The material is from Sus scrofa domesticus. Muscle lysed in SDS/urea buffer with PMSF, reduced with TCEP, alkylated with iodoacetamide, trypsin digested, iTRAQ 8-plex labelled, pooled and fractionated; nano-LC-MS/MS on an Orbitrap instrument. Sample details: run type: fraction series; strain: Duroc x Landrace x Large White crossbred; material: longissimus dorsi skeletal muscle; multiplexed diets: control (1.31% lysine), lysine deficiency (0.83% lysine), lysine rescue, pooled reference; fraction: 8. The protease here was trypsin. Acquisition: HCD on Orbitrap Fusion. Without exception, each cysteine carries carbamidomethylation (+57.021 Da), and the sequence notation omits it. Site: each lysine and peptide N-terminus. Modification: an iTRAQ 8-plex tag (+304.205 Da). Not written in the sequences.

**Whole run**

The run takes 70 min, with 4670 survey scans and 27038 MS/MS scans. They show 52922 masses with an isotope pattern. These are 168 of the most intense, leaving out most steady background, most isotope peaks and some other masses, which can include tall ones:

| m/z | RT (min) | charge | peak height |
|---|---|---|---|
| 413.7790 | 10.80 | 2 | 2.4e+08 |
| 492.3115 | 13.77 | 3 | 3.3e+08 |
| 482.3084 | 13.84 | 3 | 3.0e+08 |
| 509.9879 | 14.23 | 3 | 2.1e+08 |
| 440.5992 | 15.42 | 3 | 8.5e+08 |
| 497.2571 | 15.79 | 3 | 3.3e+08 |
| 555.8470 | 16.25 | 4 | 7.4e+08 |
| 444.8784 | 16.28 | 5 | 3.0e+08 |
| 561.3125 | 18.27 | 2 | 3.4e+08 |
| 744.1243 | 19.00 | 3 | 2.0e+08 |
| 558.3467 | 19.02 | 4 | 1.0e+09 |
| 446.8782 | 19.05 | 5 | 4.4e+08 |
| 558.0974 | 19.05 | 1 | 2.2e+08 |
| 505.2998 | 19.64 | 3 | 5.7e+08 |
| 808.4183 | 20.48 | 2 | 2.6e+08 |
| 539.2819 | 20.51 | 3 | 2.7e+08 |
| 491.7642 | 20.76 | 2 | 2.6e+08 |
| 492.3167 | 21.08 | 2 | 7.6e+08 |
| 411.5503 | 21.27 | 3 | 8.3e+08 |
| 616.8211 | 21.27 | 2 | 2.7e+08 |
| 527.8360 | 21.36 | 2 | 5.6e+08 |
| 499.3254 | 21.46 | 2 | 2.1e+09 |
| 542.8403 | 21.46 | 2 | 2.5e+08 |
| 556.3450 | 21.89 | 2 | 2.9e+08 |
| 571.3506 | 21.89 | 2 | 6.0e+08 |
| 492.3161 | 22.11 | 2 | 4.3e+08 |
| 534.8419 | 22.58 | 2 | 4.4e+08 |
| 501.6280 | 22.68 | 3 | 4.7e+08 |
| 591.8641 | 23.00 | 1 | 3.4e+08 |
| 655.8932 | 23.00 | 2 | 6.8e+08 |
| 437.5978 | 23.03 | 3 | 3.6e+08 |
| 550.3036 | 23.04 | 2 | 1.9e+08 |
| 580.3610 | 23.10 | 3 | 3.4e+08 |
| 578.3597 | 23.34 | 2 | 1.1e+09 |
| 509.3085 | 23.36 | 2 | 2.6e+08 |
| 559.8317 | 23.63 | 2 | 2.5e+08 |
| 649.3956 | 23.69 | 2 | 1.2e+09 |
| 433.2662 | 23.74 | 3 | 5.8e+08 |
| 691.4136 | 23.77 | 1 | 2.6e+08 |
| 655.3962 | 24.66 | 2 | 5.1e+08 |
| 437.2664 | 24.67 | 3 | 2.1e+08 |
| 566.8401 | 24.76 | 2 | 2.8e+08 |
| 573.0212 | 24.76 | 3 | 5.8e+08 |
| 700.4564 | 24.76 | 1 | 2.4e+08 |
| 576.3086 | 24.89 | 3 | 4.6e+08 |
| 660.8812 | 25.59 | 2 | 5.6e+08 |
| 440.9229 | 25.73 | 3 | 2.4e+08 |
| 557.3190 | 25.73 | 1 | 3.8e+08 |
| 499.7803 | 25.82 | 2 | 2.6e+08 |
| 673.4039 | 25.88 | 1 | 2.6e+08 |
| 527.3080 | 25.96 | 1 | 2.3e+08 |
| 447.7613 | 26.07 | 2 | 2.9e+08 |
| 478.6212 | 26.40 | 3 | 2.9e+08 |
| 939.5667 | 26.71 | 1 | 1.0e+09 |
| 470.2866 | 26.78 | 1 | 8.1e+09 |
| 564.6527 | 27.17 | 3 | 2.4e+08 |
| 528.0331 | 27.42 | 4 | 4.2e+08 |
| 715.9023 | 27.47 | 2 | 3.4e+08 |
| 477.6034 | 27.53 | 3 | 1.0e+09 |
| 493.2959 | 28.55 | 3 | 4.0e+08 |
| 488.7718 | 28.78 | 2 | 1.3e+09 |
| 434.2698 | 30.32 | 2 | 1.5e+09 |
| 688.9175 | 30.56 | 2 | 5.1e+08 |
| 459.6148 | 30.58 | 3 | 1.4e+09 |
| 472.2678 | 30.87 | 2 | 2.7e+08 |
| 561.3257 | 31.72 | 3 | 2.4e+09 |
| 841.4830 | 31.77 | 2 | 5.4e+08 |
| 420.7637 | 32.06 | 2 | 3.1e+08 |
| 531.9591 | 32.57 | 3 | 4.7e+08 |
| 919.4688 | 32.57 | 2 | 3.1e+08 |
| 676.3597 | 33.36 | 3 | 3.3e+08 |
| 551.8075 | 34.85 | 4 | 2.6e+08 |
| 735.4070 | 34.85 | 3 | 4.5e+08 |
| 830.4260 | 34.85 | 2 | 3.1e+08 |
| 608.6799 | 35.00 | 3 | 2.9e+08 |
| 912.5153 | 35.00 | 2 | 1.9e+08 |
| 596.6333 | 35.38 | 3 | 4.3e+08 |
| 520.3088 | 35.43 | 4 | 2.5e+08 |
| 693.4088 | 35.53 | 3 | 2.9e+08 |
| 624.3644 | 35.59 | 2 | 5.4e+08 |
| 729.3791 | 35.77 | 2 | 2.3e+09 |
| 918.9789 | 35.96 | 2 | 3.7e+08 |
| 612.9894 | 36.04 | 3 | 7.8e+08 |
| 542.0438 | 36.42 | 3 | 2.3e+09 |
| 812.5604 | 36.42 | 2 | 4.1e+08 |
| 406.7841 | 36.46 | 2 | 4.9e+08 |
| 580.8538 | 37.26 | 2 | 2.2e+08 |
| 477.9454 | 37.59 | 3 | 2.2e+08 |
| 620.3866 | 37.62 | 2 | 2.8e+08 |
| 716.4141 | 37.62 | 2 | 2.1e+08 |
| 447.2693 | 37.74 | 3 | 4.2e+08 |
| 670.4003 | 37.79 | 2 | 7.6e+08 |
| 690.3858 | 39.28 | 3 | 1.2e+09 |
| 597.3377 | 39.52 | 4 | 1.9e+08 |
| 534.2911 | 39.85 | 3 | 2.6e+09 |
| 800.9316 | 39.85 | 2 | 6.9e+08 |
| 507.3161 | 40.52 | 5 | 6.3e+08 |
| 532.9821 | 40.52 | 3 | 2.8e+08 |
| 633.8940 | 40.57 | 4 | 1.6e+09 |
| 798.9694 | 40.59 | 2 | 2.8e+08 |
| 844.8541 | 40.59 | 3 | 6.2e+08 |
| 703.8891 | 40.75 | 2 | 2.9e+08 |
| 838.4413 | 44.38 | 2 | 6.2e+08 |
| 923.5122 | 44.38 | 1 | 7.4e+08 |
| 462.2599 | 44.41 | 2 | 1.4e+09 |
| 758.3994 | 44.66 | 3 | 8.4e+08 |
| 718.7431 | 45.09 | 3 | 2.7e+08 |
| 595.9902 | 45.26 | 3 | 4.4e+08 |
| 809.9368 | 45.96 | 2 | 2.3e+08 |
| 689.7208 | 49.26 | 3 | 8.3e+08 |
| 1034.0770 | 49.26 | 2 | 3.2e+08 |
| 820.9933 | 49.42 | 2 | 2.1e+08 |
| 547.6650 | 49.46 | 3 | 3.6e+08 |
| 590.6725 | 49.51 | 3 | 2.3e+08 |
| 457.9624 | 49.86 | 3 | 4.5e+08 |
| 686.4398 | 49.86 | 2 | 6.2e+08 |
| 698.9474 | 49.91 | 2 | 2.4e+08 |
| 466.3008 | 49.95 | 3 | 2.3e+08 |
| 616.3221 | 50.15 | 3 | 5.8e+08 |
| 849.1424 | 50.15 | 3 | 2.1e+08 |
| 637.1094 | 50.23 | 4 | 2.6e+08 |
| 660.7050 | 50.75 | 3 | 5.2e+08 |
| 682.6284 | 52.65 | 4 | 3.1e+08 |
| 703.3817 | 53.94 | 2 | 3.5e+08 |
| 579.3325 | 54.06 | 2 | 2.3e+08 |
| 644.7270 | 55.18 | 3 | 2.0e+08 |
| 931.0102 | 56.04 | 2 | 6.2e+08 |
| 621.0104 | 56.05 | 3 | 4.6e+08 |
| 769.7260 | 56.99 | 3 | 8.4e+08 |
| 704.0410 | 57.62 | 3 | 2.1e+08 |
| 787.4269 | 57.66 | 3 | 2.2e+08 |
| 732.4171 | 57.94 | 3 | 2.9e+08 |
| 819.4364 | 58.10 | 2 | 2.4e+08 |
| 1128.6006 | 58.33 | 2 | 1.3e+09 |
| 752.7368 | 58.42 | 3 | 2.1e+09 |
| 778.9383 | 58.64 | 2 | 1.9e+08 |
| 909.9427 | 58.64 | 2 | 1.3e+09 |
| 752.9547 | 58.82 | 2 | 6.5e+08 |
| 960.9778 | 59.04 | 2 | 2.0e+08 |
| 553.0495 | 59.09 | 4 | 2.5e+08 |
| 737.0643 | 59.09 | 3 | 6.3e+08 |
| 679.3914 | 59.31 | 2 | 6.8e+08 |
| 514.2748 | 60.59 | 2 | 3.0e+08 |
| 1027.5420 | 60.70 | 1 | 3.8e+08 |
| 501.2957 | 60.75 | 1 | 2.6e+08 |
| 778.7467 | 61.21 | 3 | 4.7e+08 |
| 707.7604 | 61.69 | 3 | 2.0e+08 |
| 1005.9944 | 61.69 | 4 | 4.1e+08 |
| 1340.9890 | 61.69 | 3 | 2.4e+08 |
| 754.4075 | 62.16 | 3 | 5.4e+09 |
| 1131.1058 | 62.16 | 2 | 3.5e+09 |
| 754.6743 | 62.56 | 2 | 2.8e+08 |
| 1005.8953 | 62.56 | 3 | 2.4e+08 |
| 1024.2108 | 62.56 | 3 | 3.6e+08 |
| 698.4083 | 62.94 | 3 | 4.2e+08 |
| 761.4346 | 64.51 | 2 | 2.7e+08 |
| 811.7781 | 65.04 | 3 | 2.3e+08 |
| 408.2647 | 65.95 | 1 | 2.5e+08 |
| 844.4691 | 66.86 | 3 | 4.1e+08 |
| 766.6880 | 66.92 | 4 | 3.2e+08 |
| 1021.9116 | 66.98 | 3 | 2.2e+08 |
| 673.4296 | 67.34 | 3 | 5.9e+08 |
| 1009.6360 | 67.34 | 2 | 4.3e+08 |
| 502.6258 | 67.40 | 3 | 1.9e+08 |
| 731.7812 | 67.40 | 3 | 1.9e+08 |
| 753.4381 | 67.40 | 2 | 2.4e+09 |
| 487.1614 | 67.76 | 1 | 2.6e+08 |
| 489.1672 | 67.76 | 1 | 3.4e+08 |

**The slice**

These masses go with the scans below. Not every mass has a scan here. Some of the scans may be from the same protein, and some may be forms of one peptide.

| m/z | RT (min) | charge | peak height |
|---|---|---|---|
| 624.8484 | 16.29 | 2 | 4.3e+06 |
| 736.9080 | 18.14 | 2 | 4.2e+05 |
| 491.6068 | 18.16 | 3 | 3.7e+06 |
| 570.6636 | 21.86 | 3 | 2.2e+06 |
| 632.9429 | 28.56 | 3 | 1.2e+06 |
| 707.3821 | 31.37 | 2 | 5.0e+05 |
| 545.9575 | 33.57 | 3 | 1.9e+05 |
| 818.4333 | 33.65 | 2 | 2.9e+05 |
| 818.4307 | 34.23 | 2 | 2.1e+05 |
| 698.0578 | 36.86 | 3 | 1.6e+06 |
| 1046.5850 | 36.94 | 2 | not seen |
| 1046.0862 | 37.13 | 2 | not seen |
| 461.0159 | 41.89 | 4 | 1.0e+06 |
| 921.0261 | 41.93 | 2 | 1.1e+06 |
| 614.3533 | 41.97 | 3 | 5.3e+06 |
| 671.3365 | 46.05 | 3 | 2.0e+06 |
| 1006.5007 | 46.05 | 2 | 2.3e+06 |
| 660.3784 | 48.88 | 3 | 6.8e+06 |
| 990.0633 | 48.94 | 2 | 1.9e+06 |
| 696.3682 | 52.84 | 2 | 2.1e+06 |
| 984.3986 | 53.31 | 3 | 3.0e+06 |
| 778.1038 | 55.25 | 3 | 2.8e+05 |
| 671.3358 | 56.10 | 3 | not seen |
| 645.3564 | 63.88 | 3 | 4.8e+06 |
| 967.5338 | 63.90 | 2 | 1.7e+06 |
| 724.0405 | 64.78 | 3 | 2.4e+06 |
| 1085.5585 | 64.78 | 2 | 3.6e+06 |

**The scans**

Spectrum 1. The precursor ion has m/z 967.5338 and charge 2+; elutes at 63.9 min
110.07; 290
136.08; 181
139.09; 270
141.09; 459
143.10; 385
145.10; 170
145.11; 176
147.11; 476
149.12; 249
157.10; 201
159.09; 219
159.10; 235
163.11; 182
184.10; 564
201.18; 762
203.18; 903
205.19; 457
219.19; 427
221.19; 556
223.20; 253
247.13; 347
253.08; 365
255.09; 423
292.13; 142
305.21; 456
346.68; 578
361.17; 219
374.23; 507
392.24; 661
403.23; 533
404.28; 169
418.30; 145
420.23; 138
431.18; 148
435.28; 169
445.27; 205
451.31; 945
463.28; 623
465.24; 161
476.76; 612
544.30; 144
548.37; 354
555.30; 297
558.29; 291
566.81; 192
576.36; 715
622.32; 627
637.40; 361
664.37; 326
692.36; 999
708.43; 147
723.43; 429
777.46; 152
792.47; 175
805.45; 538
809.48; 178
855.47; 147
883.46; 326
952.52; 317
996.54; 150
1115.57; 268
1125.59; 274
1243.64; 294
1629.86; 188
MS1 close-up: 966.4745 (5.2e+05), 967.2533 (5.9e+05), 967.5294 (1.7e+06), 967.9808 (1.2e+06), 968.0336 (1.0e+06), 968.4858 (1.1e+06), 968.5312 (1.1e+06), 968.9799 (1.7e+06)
Match: SALFCLETAWK (prob. 99%)
Identified fragments: 451.31 (y1) | 576.36 (b3) | 392.24 (b1) | 463.28 (b2) | 723.43 (b4) | 637.40 (y2) | 548.37 (a3) | 883.46 (b5) | 1125.59 (b7) | 159.09 (imm(W)) | 445.27 (b2-H2O) | 809.48 (y4) | 792.47 (y4-NH3) | 435.28 (a2) | 996.54 (b6) | 855.47 (a5) | 708.43 (y3)

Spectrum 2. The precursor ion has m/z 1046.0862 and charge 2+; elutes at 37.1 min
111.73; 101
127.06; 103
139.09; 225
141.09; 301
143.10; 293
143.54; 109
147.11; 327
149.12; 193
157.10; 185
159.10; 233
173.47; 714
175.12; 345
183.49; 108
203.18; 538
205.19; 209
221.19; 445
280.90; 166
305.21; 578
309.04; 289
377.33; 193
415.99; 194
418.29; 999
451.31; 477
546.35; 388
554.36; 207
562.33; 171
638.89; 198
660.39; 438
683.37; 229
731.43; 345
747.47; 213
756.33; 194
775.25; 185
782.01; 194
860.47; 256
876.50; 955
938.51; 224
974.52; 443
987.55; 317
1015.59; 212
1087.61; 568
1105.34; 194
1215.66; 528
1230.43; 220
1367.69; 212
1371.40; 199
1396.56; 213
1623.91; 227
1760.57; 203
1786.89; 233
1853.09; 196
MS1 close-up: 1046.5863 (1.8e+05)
Match: IQNAENIQPAEQK (prob. 95%)
Identified fragments: 418.29 (b1) | 876.50 (y5) | 1087.61 (b7) | 1215.66 (b8) | 451.31 (y1) | 974.52 (b6) | 660.39 (b3) | 546.35 (b2) | 731.43 (b4) | 987.55 (y6-NH3) | 860.47 (b5)

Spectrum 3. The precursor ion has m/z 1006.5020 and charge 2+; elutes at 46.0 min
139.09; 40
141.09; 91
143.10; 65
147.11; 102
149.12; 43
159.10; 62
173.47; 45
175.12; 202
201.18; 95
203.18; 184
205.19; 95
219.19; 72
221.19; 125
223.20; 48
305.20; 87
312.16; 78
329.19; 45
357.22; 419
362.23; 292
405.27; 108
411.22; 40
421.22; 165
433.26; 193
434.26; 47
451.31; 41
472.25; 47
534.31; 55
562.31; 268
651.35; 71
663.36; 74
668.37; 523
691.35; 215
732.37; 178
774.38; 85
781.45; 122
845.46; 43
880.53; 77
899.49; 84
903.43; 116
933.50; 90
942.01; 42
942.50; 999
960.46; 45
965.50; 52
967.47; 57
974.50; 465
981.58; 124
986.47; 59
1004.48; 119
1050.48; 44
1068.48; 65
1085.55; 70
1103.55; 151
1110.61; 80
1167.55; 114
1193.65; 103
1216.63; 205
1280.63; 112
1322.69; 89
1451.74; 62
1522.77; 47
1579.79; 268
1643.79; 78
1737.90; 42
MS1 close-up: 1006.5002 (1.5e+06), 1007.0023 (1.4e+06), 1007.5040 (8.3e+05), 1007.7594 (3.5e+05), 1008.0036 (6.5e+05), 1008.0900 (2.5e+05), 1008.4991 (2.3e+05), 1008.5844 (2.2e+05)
Match: GAEEM(+15.99)ETVIPVDVM(+15.99)R (prob. 99%)
Identified fragments: 668.37 (y6-CH4SO) | 974.50 (p-CH4SO 2+) | 357.22 (y3-CH4SO) | 362.23 (b1) | 562.31 (b3) | 691.35 (b4) | 1216.63 (b9-CH4SO) | 175.12 (y1) | 433.26 (b2) | 732.37 (y6) | 421.22 (y3) | 1103.55 (b8-CH4SO) | 981.58 (y9-CH4SO) | 781.45 (y7-CH4SO) | 1004.48 (b7-CH4SO) | 903.43 (b6-CH4SO) | 1167.55 (b8) | 1280.63 (b9) | 405.27 (a2) | 1110.61 (y10-CH4SO) | 312.16 (internal PVD) | 880.53 (y8-CH4SO) | 663.36 (a4) | 1068.48 (b7) | 534.31 (a3) | 472.25 (y4-CH4SO) | 1050.48 (b7-H2O) | 845.46 (y7) | 411.22 (internal PVDV)

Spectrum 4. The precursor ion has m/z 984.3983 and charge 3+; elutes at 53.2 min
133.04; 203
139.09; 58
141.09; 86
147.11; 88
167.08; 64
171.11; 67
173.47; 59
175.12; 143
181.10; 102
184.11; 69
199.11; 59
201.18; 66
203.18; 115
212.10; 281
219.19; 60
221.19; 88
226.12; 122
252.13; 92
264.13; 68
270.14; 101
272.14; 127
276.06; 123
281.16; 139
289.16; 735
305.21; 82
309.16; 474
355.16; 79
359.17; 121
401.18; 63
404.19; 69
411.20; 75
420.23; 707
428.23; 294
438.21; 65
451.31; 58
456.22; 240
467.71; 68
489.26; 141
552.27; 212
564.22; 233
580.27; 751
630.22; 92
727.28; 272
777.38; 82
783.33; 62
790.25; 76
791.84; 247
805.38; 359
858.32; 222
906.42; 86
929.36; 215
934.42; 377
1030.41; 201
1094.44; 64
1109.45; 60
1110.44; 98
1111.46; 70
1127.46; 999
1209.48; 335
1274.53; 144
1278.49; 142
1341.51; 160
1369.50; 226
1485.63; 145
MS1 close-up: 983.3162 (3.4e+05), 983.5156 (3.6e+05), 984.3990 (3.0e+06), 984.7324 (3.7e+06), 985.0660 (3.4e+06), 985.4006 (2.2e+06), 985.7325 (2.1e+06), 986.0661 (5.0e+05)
Match: DCPQECDCPPNFPTAMYCDNR (prob. 99%)
Identified fragments: 1127.46 (y9) | 580.27 (b2) | 289.16 (y2) | 420.23 (b1) | 309.16 (internal PPN) | 934.42 (b5) | 805.38 (b4) | 1209.48 (b7) | 212.10 (internal PN) | 727.28 (y5) | 791.84 (y13 2+) | 456.22 (internal PPNF) | 564.22 (y4) | 1369.50 (b8) | 858.32 (y6) | 929.36 (y7) | 552.27 (a2) | 133.04 (imm(C(cam))) | 1030.41 (y8) | 1341.51 (a8) | 1485.63 (y12) | 1274.53 (y10) | 175.12 (y1) | 272.14 (y2-NH3) | 276.06 (internal CD) | 226.12 (internal PQ) | 359.17 (internal PNF) | 181.10 (internal PT-H2O) | 270.14 (internal PTA) | 1110.44 (y9-NH3) | 630.22 (internal PQECD) | 252.13 (internal PTA-H2O) | 906.42 (a5) | 777.38 (a4) | 355.16 (internal PQE) | 790.25 (internal PQECDC) | 184.11 (internal PN-CO) | 404.19 (y3) | 171.11 (internal PT-CO) | 1094.44 (b6) | 401.18 (internal PTAM) | 783.33 (y13-NH3 2+) | 1109.45 (y9-H2O) | 199.11 (internal PT)

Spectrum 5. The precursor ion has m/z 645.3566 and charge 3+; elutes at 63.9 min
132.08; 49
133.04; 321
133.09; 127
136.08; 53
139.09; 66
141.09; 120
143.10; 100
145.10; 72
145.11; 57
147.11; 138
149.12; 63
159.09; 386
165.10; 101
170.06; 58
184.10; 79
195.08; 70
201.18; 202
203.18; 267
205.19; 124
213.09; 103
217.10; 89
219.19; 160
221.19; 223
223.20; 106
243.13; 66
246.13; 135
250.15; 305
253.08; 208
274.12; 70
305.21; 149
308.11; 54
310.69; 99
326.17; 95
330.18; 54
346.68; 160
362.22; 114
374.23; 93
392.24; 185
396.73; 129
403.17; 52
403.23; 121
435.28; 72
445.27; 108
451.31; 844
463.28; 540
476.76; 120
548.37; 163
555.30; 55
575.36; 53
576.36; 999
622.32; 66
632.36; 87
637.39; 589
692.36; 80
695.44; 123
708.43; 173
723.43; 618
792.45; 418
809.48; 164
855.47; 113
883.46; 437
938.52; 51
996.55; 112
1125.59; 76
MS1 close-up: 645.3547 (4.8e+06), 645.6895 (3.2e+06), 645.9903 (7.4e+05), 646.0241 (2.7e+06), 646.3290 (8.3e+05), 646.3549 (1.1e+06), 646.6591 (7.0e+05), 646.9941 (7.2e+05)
Same neutral mass as scan 1, at another charge and at about the same time. Shared peaks include that scan's b4, b5, b6, b7, y1, y2, y3 and y4.
Match: SALFCLETAWK (prob. 99%)
Identified fragments: 576.36 (b3) | 451.31 (y1) | 723.43 (b4) | 637.39 (y2) | 463.28 (b2) | 883.46 (b5) | 792.45 (y4-NH3) | 159.09 (imm(W)) | 133.04 (imm(C(cam))) | 392.24 (b1) | 708.43 (y3) | 809.48 (y4) | 548.37 (a3) | 246.13 (internal CL-CO) | 396.73 (y4-NH3 2+) | 695.44 (a4) | 855.47 (a5) | 996.55 (b6) | 445.27 (b2-H2O) | 310.69 (y2-NH3 2+) | 1125.59 (b7) | 435.28 (a2) | 274.12 (internal CL) | 243.13 (internal LE) | 308.11 (internal FC) | 403.17 (internal CLE) | 938.52 (y5)

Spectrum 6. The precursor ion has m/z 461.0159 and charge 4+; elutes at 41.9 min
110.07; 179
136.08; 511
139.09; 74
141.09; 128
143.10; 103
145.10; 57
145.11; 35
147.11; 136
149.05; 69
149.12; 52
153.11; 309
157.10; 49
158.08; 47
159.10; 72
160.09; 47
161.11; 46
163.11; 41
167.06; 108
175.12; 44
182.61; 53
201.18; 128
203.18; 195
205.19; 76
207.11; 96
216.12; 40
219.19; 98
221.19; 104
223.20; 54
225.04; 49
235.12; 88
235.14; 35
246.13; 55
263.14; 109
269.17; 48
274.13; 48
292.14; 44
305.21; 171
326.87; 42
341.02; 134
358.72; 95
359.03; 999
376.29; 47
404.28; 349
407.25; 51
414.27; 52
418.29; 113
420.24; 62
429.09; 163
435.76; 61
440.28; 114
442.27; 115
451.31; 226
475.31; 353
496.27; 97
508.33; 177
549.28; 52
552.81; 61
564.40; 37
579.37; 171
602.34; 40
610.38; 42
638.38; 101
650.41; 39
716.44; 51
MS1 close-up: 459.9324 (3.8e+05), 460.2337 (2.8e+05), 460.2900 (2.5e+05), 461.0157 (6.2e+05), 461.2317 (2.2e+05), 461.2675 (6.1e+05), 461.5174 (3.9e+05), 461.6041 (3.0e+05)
Match: VAYVSFGPHAGK (prob. 99%)
Identified fragments: 136.08 (imm(Y)) | 475.31 (b2) | 404.28 (b1) | 451.31 (y1) | 110.07 (imm(H)) | 508.33 (y2) | 579.37 (y3) | 638.38 (b3) | 358.72 (y4 2+) | 552.81 (y8 2+) | 435.76 (y6 2+) | 716.44 (y4) | 407.25 (y5 2+) | 376.29 (a1) | 292.14 (internal GPH) | 610.38 (a3) | 602.34 (y9 2+)

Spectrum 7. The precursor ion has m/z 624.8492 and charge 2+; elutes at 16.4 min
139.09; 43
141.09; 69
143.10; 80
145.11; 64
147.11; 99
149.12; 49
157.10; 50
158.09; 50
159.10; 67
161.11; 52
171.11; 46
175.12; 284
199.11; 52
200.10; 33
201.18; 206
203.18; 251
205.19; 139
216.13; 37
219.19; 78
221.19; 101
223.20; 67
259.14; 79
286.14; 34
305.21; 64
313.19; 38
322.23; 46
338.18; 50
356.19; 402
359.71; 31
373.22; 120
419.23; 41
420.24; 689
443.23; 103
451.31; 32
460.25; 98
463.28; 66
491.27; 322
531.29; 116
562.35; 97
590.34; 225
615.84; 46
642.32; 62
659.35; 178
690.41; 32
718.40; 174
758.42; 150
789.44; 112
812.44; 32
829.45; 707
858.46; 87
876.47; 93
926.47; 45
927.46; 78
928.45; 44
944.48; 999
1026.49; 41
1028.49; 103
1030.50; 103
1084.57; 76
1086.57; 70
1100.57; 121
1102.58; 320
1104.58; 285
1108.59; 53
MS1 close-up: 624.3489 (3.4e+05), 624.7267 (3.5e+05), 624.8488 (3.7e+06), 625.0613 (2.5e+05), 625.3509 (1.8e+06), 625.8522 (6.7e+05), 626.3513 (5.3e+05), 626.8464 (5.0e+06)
Match: DAVQASPTR (prob. 90%)
Identified fragments: 829.45 (y8) | 420.24 (b1) | 356.19 (y3-NH3) | 491.27 (b2) | 175.12 (y1) | 590.34 (b3) | 659.35 (y6) | 718.40 (b4) | 758.42 (y7) | 373.22 (y3) | 531.29 (y5) | 789.44 (b5) | 443.23 (y4-NH3) | 460.25 (y4) | 562.35 (a3) | 876.47 (b6) | 858.46 (b6-H2O) | 259.14 (y2-NH3) | 463.28 (a2) | 642.32 (y6-NH3) | 199.11 (internal PT) | 158.09 (y1-NH3) | 615.84 (p-H2O 2+) | 171.11 (internal AV) | 286.14 (internal SPT) | 200.10 (internal QA) | 812.44 (y8-NH3) | 690.41 (a4)

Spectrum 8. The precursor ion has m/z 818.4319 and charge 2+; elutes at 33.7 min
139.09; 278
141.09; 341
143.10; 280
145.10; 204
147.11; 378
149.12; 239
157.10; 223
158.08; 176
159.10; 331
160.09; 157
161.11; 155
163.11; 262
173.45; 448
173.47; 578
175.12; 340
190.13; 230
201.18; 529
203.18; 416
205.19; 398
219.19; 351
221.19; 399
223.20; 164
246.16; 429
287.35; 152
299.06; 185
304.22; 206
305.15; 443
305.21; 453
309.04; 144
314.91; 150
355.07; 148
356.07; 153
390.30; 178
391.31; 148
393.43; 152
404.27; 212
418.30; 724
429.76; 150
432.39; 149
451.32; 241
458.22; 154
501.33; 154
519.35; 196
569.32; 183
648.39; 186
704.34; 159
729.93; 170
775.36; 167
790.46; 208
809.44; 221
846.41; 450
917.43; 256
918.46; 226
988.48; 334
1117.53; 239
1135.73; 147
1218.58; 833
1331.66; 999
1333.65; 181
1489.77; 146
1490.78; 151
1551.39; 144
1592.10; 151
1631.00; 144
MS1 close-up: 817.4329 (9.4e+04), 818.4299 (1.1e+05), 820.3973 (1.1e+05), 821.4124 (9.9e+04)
Match: LTEAAAAGGGASEAR (prob. 99%)
Identified fragments: 1218.58 (y14) | 418.30 (b1) | 846.41 (y10) | 246.16 (y2) | 175.12 (y1) | 988.48 (y12) | 917.43 (y11) | 1117.53 (y13) | 809.44 (p-H2O 2+) | 790.46 (b5) | 519.35 (b2) | 648.39 (b3) | 390.30 (a1) | 775.36 (y9) | 704.34 (y8) | 501.33 (b2-H2O)

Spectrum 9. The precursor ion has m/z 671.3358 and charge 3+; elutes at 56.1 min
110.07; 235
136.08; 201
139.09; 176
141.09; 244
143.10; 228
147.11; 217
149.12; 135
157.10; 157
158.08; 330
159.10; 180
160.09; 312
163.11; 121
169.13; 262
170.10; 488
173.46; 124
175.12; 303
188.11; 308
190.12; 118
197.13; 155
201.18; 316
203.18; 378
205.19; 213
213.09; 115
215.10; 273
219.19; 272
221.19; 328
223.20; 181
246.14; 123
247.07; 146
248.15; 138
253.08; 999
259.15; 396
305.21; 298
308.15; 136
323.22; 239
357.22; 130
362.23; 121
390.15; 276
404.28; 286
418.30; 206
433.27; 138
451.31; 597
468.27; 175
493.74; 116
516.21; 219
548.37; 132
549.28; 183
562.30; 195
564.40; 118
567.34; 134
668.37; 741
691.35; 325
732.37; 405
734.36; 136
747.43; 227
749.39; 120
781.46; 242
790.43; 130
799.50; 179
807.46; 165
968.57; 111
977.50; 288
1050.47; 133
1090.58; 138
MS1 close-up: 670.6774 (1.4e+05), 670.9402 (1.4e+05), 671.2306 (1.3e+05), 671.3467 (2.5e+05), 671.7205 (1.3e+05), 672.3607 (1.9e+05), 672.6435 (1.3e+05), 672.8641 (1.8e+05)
Same neutral mass as scan 3, at another charge, but 10 min later. Shared peaks include that scan's b1, b2, b3, b4, y1 and y6.
Match: GAEEM(+15.99)ETVIPVDVM(+15.99)R (prob. 90%)
Identified fragments: 732.37 (y6) | 691.35 (b4) | 175.12 (y1) | 305.21 (intact tag) | 562.30 (b3) | 433.27 (b2) | 1050.47 (b7-H2O) | 362.23 (b1)

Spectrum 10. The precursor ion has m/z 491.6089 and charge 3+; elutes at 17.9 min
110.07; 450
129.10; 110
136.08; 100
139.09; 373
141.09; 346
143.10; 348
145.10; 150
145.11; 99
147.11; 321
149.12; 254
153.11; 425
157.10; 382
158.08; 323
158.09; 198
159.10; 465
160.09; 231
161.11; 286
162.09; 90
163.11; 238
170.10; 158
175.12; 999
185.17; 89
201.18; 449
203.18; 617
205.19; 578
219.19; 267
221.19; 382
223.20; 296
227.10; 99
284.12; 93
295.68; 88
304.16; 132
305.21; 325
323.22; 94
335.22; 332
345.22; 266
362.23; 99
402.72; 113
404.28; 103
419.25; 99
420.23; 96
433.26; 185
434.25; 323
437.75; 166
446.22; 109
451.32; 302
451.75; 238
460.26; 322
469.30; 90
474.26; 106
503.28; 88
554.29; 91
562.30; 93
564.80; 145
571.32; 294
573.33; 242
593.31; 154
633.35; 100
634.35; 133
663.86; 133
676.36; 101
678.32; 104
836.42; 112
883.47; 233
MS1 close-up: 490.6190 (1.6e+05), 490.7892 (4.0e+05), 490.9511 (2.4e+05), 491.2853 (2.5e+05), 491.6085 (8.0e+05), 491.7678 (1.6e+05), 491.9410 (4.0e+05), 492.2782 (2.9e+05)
Match: ERPSQPEGLR (prob. 99%)
Identified fragments: 175.12 (y1) | 434.25 (b1) | 571.32 (y5) | 345.22 (y3) | 573.33 (b2-NH3) | 451.75 (b5 2+) | 883.47 (y8) | 158.09 (y1-NH3) | 593.31 (b8 2+) | 564.80 (b7 2+) | 474.26 (y4) | 284.12 (internal PEG) | 554.29 (y5-NH3) | 295.68 (b2 2+)

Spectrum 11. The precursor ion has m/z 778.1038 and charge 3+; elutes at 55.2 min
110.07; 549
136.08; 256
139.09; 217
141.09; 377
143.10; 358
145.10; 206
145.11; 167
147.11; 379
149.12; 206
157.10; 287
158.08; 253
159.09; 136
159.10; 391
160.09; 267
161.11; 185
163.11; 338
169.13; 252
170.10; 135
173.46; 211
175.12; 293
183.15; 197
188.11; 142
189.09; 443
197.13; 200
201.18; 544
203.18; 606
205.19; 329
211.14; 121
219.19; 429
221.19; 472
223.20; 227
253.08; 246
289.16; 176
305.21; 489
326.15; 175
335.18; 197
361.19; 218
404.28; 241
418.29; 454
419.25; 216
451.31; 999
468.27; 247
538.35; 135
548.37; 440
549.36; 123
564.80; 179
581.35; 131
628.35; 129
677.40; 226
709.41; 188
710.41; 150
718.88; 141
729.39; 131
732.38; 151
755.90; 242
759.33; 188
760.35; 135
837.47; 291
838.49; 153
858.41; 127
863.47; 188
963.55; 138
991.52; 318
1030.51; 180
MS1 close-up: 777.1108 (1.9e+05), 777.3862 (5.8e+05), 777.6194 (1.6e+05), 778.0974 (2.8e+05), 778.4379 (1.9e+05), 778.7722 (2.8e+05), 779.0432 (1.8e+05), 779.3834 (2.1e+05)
Match: IMQWQHLQVENGLK (prob. 90%)
Identified fragments: 451.31 (y1) | 110.07 (imm(H)) | 418.29 (b1) | 991.52 (b5) | 677.40 (b3) | 863.47 (b4) | 564.80 (b6 2+) | 159.09 (imm(W))

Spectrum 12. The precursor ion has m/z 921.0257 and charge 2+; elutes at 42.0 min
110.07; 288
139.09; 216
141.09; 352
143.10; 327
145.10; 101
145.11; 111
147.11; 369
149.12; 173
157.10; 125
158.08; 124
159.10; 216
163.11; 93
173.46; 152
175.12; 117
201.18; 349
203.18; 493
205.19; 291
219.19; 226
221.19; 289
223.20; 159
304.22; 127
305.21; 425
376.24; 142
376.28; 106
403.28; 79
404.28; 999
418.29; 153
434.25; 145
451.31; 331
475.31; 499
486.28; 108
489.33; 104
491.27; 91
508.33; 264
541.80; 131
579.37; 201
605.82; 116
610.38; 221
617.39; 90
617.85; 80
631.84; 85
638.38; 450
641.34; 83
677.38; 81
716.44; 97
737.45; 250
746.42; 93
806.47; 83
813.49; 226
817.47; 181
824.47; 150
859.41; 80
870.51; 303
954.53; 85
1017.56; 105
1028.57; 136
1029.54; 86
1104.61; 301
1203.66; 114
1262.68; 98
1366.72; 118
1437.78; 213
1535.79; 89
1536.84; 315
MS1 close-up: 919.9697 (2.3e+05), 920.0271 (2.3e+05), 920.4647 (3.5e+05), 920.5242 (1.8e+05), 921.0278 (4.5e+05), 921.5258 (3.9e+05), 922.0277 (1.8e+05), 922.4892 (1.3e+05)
The same neutral mass as scan 6, in a different charge state and at about the same time. The peaks in common include that scan's b1, b2, b3, y1, y2, y3 and y4.
Match: VAYVSFGPHAGK (prob. 99%)
Identified fragments: 404.28 (b1) | 475.31 (b2) | 638.38 (b3) | 451.31 (y1) | 870.51 (y6) | 1104.61 (y8) | 110.07 (imm(H)) | 508.33 (y2) | 737.45 (b4) | 813.49 (y5) | 610.38 (a3) | 1437.78 (y11) | 579.37 (y3) | 824.47 (b5) | 1028.57 (b7) | 1366.72 (y10) | 1203.66 (y9) | 376.28 (a1) | 1017.56 (y7) | 1262.68 (b9) | 716.44 (y4) | 631.84 (b9 2+) | 806.47 (b5-H2O)

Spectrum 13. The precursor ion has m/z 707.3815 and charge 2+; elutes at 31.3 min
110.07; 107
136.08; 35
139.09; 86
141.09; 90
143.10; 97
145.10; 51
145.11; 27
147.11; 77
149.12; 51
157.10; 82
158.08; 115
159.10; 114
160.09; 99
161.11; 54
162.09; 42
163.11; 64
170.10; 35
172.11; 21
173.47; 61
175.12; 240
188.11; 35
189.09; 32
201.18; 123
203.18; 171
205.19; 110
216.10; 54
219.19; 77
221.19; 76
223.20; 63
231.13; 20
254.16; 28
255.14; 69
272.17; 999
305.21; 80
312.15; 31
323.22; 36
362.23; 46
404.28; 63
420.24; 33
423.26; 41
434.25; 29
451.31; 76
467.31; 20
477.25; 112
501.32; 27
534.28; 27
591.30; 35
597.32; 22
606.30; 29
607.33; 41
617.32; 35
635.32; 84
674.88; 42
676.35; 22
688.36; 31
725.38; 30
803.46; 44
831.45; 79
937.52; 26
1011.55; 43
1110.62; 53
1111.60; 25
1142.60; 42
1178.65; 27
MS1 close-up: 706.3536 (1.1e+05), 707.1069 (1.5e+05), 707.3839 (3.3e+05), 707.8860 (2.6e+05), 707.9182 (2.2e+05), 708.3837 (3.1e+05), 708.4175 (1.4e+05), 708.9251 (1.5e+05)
Match: GDGTPVPVDPR (prob. 99%)
Identified fragments: 272.17 (y2) | 175.12 (y1) | 477.25 (b2) | 635.32 (b4) | 831.45 (b6) | 255.14 (y2-NH3) | 362.23 (b1) | 803.46 (a6) | 1142.60 (b9) | 617.32 (b4-H2O) | 312.15 (internal PVD) | 254.16 (y2-H2O) | 534.28 (b3) | 937.52 (y9)

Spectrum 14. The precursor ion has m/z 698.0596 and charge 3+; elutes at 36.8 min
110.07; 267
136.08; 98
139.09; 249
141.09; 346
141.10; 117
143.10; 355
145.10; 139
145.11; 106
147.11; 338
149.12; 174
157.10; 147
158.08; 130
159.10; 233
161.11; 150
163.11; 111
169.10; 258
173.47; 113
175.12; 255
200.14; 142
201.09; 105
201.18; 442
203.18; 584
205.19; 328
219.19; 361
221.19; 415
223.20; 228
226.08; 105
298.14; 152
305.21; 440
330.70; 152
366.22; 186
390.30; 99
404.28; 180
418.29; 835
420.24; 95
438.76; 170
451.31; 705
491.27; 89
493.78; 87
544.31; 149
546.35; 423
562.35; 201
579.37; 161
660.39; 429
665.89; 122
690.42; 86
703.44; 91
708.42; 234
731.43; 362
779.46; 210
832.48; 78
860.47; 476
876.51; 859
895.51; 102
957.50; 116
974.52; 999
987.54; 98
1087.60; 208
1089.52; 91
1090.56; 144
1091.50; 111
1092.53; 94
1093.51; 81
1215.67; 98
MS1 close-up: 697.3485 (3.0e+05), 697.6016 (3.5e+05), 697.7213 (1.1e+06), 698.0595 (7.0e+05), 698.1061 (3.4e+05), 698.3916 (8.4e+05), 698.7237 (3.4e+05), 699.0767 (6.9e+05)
Match: IQNAENIQPAEQK with an M+1 precursor (prob. 99%)
Identified fragments: 974.52 (b6) | 876.51 (y5) | 418.29 (b1) | 451.31 (y1) | 860.47 (b5) | 660.39 (b3) | 546.35 (b2) | 731.43 (b4) | 169.10 (internal PA) | 708.42 (y3) | 779.46 (y4) | 1087.60 (b7) | 562.35 (y2-NH3) | 438.76 (y5 2+) | 579.37 (y2) | 298.14 (internal PAE) | 141.10 (internal PA-CO) | 957.50 (b6-NH3) | 201.09 (internal AE) | 390.30 (a1) | 1215.67 (b8) | 987.54 (y6-NH3) | 703.44 (a4) | 493.78 (y6-H2O 2+) | 690.42 (y3-H2O) | 832.48 (a5)

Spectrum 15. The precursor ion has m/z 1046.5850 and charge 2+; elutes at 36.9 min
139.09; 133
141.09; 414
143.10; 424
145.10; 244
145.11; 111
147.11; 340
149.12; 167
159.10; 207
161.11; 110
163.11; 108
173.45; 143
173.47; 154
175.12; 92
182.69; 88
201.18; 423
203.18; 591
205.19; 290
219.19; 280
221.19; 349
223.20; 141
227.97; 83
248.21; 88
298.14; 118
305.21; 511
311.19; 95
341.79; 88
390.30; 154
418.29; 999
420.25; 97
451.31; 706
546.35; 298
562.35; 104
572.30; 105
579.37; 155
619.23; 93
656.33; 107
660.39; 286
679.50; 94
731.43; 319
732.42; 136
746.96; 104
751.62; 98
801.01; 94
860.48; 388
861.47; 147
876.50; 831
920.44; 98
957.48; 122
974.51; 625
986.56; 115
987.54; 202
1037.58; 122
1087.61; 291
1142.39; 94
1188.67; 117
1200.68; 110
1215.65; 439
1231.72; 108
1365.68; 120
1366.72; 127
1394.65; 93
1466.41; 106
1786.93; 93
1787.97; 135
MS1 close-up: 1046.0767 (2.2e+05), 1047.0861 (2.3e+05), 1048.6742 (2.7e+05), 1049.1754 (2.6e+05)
Match: IQNAENIQPAEQK with an M+1 precursor (prob. 99%)
Identified fragments: 418.29 (b1) | 876.50 (y5) | 451.31 (y1) | 974.51 (b6) | 305.21 (intact tag) | 1215.65 (b8) | 860.48 (b5) | 731.43 (b4) | 546.35 (b2) | 1087.61 (b7) | 660.39 (b3) | 987.54 (y6-NH3) | 579.37 (y2) | 390.30 (a1) | 1366.72 (b10-NH3) | 957.48 (b6-NH3) | 1037.58 (p-NH3 2+) | 986.56 (y6-H2O) | 562.35 (y2-NH3)

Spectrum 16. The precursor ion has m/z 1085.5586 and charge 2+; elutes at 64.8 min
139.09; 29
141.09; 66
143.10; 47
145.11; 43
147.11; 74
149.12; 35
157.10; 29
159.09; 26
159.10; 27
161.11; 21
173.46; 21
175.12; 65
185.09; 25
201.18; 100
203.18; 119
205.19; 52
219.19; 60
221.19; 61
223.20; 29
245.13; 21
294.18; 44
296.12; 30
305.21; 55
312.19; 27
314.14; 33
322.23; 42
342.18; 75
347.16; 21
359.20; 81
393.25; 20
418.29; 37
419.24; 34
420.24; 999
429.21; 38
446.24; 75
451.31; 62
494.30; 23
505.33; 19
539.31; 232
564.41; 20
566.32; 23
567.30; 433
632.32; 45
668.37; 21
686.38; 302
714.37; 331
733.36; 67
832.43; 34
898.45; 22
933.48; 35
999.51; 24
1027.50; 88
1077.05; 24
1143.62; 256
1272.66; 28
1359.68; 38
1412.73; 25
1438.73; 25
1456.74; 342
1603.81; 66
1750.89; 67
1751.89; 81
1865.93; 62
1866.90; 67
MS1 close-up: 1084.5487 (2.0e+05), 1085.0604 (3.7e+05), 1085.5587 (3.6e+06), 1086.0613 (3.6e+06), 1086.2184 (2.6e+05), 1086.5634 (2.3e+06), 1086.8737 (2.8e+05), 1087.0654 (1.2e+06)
Match: DFFPSEPLTVTWSPSR (prob. 99%)
Identified fragments: 420.24 (b1) | 567.30 (b2) | 1456.74 (y13) | 714.37 (b3) | 686.38 (a3) | 1143.62 (y10) | 539.31 (a2) | 1027.50 (b6) | 359.20 (y3) | 1751.89 (y15 M+1) | 342.18 (y3-NH3) | 446.24 (y4) | 1750.89 (y15) | 733.36 (y6) | 1603.81 (y14) | 175.12 (y1) | 632.32 (y5) | 294.18 (internal PLT-H2O) | 1359.68 (y12) | 429.21 (y4-NH3) | 933.48 (y8) | 832.43 (y7) | 314.14 (internal PSE) | 296.12 (internal PSE-H2O) | 157.10 (internal PS-CO) | 1272.66 (y11) | 312.19 (internal PLT) | 159.09 (imm(W)) | 1438.73 (y13-H2O) | 185.09 (internal PS) | 1077.05 (p-NH3 2+) | 999.51 (a6) | 245.13 (y2-NH3)

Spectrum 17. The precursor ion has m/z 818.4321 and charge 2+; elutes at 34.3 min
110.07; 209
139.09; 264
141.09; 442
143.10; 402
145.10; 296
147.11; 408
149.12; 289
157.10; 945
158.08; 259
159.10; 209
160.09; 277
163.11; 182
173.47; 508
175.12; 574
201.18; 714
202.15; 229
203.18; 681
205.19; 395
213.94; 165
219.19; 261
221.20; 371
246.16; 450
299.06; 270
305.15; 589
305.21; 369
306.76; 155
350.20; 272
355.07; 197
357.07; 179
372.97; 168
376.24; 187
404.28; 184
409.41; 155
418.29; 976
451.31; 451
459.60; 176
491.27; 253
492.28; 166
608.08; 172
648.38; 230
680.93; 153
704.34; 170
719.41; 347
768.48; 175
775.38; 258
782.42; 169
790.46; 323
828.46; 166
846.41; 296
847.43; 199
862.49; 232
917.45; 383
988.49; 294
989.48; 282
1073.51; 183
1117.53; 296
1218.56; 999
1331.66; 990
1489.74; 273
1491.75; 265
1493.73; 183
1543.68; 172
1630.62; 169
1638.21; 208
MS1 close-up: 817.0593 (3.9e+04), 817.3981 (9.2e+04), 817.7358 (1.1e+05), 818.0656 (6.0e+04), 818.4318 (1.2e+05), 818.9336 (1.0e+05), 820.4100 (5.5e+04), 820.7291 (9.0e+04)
The same precursor as scan 8. Shared peaks include that scan's y1, y2, y8, y10, y11, y12, y13 and y14.
Match: LTEAAAAGGGASEAR (prob. 99%)
Identified fragments: 1218.56 (y14) | 418.29 (b1) | 175.12 (y1) | 246.16 (y2) | 917.45 (y11) | 790.46 (b5) | 846.41 (y10) | 1117.53 (y13) | 988.49 (y12) | 775.38 (y9) | 648.38 (b3) | 704.34 (y8)

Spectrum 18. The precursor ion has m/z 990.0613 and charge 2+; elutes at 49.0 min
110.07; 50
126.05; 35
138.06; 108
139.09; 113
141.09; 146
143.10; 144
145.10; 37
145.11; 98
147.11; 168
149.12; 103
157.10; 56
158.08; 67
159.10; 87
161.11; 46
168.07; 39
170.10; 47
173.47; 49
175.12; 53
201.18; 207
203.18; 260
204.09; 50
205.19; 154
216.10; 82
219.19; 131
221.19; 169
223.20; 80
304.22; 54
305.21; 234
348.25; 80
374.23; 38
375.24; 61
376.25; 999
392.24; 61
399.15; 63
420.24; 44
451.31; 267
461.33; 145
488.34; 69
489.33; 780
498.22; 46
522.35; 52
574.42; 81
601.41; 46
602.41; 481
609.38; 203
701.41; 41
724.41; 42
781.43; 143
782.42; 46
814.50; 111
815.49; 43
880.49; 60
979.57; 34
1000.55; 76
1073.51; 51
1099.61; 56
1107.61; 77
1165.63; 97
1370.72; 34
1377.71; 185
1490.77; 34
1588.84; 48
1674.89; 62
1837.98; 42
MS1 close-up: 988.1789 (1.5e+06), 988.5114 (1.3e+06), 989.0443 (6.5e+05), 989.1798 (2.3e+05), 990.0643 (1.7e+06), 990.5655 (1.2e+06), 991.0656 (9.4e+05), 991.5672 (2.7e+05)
Match: AILPDGEVVGDSAK (prob. 99%)
Identified fragments: 376.25 (b1) | 489.33 (b2) | 602.41 (b3) | 451.31 (y1) | 609.38 (y3) | 1377.71 (y11) | 461.33 (a2) | 781.43 (y5) | 814.50 (b5) | 1165.63 (y9) | 574.42 (a3) | 348.25 (a1) | 1000.55 (b7) | 880.49 (y6) | 157.10 (internal VG) | 1099.61 (b8) | 522.35 (y2) | 724.41 (y4) | 979.57 (y7) | 1490.77 (y12) | 1370.72 (b11)

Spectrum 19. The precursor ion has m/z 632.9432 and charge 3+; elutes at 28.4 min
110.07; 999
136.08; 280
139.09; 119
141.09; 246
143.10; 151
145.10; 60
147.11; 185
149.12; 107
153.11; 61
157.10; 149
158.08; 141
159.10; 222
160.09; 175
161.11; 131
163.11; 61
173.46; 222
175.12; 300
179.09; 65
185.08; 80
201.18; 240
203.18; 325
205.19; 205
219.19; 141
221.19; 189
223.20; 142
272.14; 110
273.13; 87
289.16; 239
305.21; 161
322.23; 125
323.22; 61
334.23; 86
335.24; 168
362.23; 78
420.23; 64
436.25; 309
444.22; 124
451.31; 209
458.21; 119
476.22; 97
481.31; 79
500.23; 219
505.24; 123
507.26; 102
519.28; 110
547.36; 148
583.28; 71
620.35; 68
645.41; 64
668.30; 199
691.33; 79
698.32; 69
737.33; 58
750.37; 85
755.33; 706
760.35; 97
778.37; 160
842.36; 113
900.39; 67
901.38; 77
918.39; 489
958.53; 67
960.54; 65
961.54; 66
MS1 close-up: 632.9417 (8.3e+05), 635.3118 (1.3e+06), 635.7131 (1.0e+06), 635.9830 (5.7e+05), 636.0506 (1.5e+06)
Match: MM(+15.99)N(+0.98)GSHYSYSENR (prob. 95%)
Identified fragments: 110.07 (imm(H)) | 755.33 (b4) | 918.39 (y7) | 436.25 (b1) | 175.12 (y1) | 136.08 (imm(Y)) | 289.16 (y2) | 668.30 (y5) | 778.37 (b5-CH4SO) | 505.24 (y4) | 842.36 (b5) | 272.14 (y2-NH3) | 691.33 (b4-CH4SO) | 901.38 (y7-NH3) | 583.28 (b2) | 698.32 (b3) | 900.39 (y7-H2O) | 737.33 (b4-H2O)

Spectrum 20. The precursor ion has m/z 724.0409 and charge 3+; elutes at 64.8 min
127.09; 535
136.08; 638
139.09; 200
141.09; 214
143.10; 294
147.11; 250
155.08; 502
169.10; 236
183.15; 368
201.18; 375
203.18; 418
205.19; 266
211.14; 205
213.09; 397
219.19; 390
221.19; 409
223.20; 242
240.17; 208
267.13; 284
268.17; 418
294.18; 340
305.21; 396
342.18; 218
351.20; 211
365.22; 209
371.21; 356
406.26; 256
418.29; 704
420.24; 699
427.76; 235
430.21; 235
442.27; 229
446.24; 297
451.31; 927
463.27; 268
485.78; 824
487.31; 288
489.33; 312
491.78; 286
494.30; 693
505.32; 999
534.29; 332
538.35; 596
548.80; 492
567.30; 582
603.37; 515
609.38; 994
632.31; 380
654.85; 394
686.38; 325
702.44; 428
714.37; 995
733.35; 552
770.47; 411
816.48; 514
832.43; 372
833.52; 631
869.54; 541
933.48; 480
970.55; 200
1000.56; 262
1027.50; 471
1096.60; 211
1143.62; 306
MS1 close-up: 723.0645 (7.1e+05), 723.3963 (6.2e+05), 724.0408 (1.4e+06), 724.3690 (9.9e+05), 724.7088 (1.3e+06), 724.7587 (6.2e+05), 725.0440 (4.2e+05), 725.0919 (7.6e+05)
The same neutral mass as scan 16, in a different charge state and at about the same time. Shared peaks include scan 16's b3, b6, y4, y5, y6, y7, y8 and y10.
Match: DFFPSEPLTVTWSPSR (prob. 99%)
Identified fragments: 714.37 (b3) | 420.24 (b1) | 567.30 (b2) | 733.35 (y6) | 933.48 (y8) | 1027.50 (b6) | 632.31 (y5) | 832.43 (y7) | 686.38 (a3) | 1143.62 (y10) | 446.24 (y4) | 342.18 (y3-NH3)

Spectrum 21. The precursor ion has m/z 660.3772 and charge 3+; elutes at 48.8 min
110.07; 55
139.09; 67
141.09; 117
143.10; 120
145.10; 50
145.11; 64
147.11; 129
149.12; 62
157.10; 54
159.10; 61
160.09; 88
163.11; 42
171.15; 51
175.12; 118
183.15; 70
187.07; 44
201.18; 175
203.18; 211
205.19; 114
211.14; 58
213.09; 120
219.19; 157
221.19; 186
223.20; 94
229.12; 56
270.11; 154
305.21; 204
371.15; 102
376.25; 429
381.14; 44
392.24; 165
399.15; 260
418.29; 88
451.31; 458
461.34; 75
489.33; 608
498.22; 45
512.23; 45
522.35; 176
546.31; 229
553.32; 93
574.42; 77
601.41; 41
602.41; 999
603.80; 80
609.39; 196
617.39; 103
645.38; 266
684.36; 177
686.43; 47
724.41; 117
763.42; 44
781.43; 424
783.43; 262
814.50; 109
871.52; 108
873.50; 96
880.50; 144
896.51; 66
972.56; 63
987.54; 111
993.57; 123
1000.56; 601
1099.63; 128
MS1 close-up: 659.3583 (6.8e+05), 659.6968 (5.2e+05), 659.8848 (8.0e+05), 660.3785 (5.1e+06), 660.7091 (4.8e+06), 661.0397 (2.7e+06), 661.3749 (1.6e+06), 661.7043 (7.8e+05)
Same neutral mass as scan 18, in a different charge state and at about the same time. The peaks in common include scan 18's b7, b8, y1, y2, y3, y4, y5 and y6.
Match: AILPDGEVVGDSAK (prob. 99%)
Identified fragments: 602.41 (b3) | 489.33 (b2) | 1000.56 (b7) | 451.31 (y1) | 376.25 (b1) | 781.43 (y5) | 399.15 (internal PDGE) | 609.39 (y3) | 522.35 (y2) | 270.11 (internal PDG) | 880.50 (y6) | 1099.63 (b8) | 213.09 (internal PD) | 724.41 (y4) | 814.50 (b5) | 871.52 (b6) | 574.42 (a3) | 461.34 (a2) | 183.15 (internal LP-CO) | 972.56 (a7) | 211.14 (internal LP) | 229.12 (internal EV) | 157.10 (internal VG) | 498.22 (internal PDGEV) | 763.42 (y5-H2O) | 187.07 (internal GE)

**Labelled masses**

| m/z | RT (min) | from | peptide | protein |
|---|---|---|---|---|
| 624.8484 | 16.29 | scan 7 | DAVQASPTR | IgM (A0A480QMR6) |
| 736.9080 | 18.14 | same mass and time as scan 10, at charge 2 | ERPSQPEGLR | Eukaryotic translation initiation factor 4 gamma 1 isoform 6 (A0A480Z822) |
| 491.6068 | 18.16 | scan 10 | ERPSQPEGLR | Eukaryotic translation initiation factor 4 gamma 1 isoform 6 (A0A480Z822) |
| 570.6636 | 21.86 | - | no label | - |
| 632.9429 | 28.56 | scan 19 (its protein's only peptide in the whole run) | MM(+15.99)N(+0.98)GSHYSYSENR | PARK7 (rests on one peptide) |
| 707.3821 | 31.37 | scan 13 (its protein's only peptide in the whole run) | GDGTPVPVDPR | PXDN (rests on one peptide) |
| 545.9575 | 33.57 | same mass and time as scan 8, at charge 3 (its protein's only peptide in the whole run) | LTEAAAAGGGASEAR | Very-long-chain (3R)-3-hydroxyacyl-CoA dehydratase (A0A4X1UAC5) (rests on one peptide) |
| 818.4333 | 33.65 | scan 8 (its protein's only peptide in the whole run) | LTEAAAAGGGASEAR | Very-long-chain (3R)-3-hydroxyacyl-CoA dehydratase (A0A4X1UAC5) (rests on one peptide) |
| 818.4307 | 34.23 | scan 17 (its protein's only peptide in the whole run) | LTEAAAAGGGASEAR | Very-long-chain (3R)-3-hydroxyacyl-CoA dehydratase (A0A4X1UAC5) (rests on one peptide) |
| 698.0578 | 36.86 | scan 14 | IQNAENIQPAEQK with an M+1 precursor | Eukaryotic translation initiation factor 4 gamma 1 isoform 6 (A0A480Z822) |
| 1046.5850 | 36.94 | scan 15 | IQNAENIQPAEQK with an M+1 precursor | Eukaryotic translation initiation factor 4 gamma 1 isoform 6 (A0A480Z822) |
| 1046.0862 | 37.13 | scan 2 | IQNAENIQPAEQK | Eukaryotic translation initiation factor 4 gamma 1 isoform 6 (A0A480Z822) |
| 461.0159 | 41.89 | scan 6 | VAYVSFGPHAGK | RPL14 |
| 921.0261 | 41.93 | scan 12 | VAYVSFGPHAGK | RPL14 |
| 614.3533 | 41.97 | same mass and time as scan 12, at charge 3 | VAYVSFGPHAGK | RPL14 |
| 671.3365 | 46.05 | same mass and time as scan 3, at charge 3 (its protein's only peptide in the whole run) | GAEEM(+15.99)ETVIPVDVM(+15.99)R | PARK7 (rests on one peptide) |
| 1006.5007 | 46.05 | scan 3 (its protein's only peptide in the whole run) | GAEEM(+15.99)ETVIPVDVM(+15.99)R | PARK7 (rests on one peptide) |
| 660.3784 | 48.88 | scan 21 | AILPDGEVVGDSAK | A2M |
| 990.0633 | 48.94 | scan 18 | AILPDGEVVGDSAK | A2M |
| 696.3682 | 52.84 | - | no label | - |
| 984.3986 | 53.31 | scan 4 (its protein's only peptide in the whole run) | DCPQECDCPPNFPTAMYCDNR | Fibromodulin (A0A480MI09) (rests on one peptide) |
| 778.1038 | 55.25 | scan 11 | IMQWQHLQVENGLK | A2M |
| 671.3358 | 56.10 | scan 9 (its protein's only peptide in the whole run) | GAEEM(+15.99)ETVIPVDVM(+15.99)R | PARK7 (rests on one peptide) |
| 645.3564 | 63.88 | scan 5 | SALFCLETAWK | A2M |
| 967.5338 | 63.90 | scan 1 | SALFCLETAWK | A2M |
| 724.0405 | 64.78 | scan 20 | DFFPSEPLTVTWSPSR | IgM (A0A480QMR6) |
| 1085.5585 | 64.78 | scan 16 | DFFPSEPLTVTWSPSR | IgM (A0A480QMR6) |

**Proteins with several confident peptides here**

- Scans 1, 5, 11, 18 and 21: 3 peptides of Alpha-2-macroglobulin (A2M, A0A8D1JCS4). These scans cover residues 223-236, 592-605 and 1176-1186 of its 1526 residues.
- Scans 2, 10, 14 and 15: 2 peptides of Eukaryotic translation initiation factor 4 gamma 1 isoform 6 (A0A480Z822). These scans cover residues 555-567 and 1170-1179 of its 1613 residues.
- Scans 3, 9 and 19: 2 peptides of Parkinson disease protein 7 homolog (PARK7, Q0R678). These scans cover residues 13-27 and 133-145 of its 189 residues.
- Scans 7, 16 and 20: 2 peptides of IgM (A0A480QMR6). These scans cover residues 69-84 and 196-204 of its 381 residues.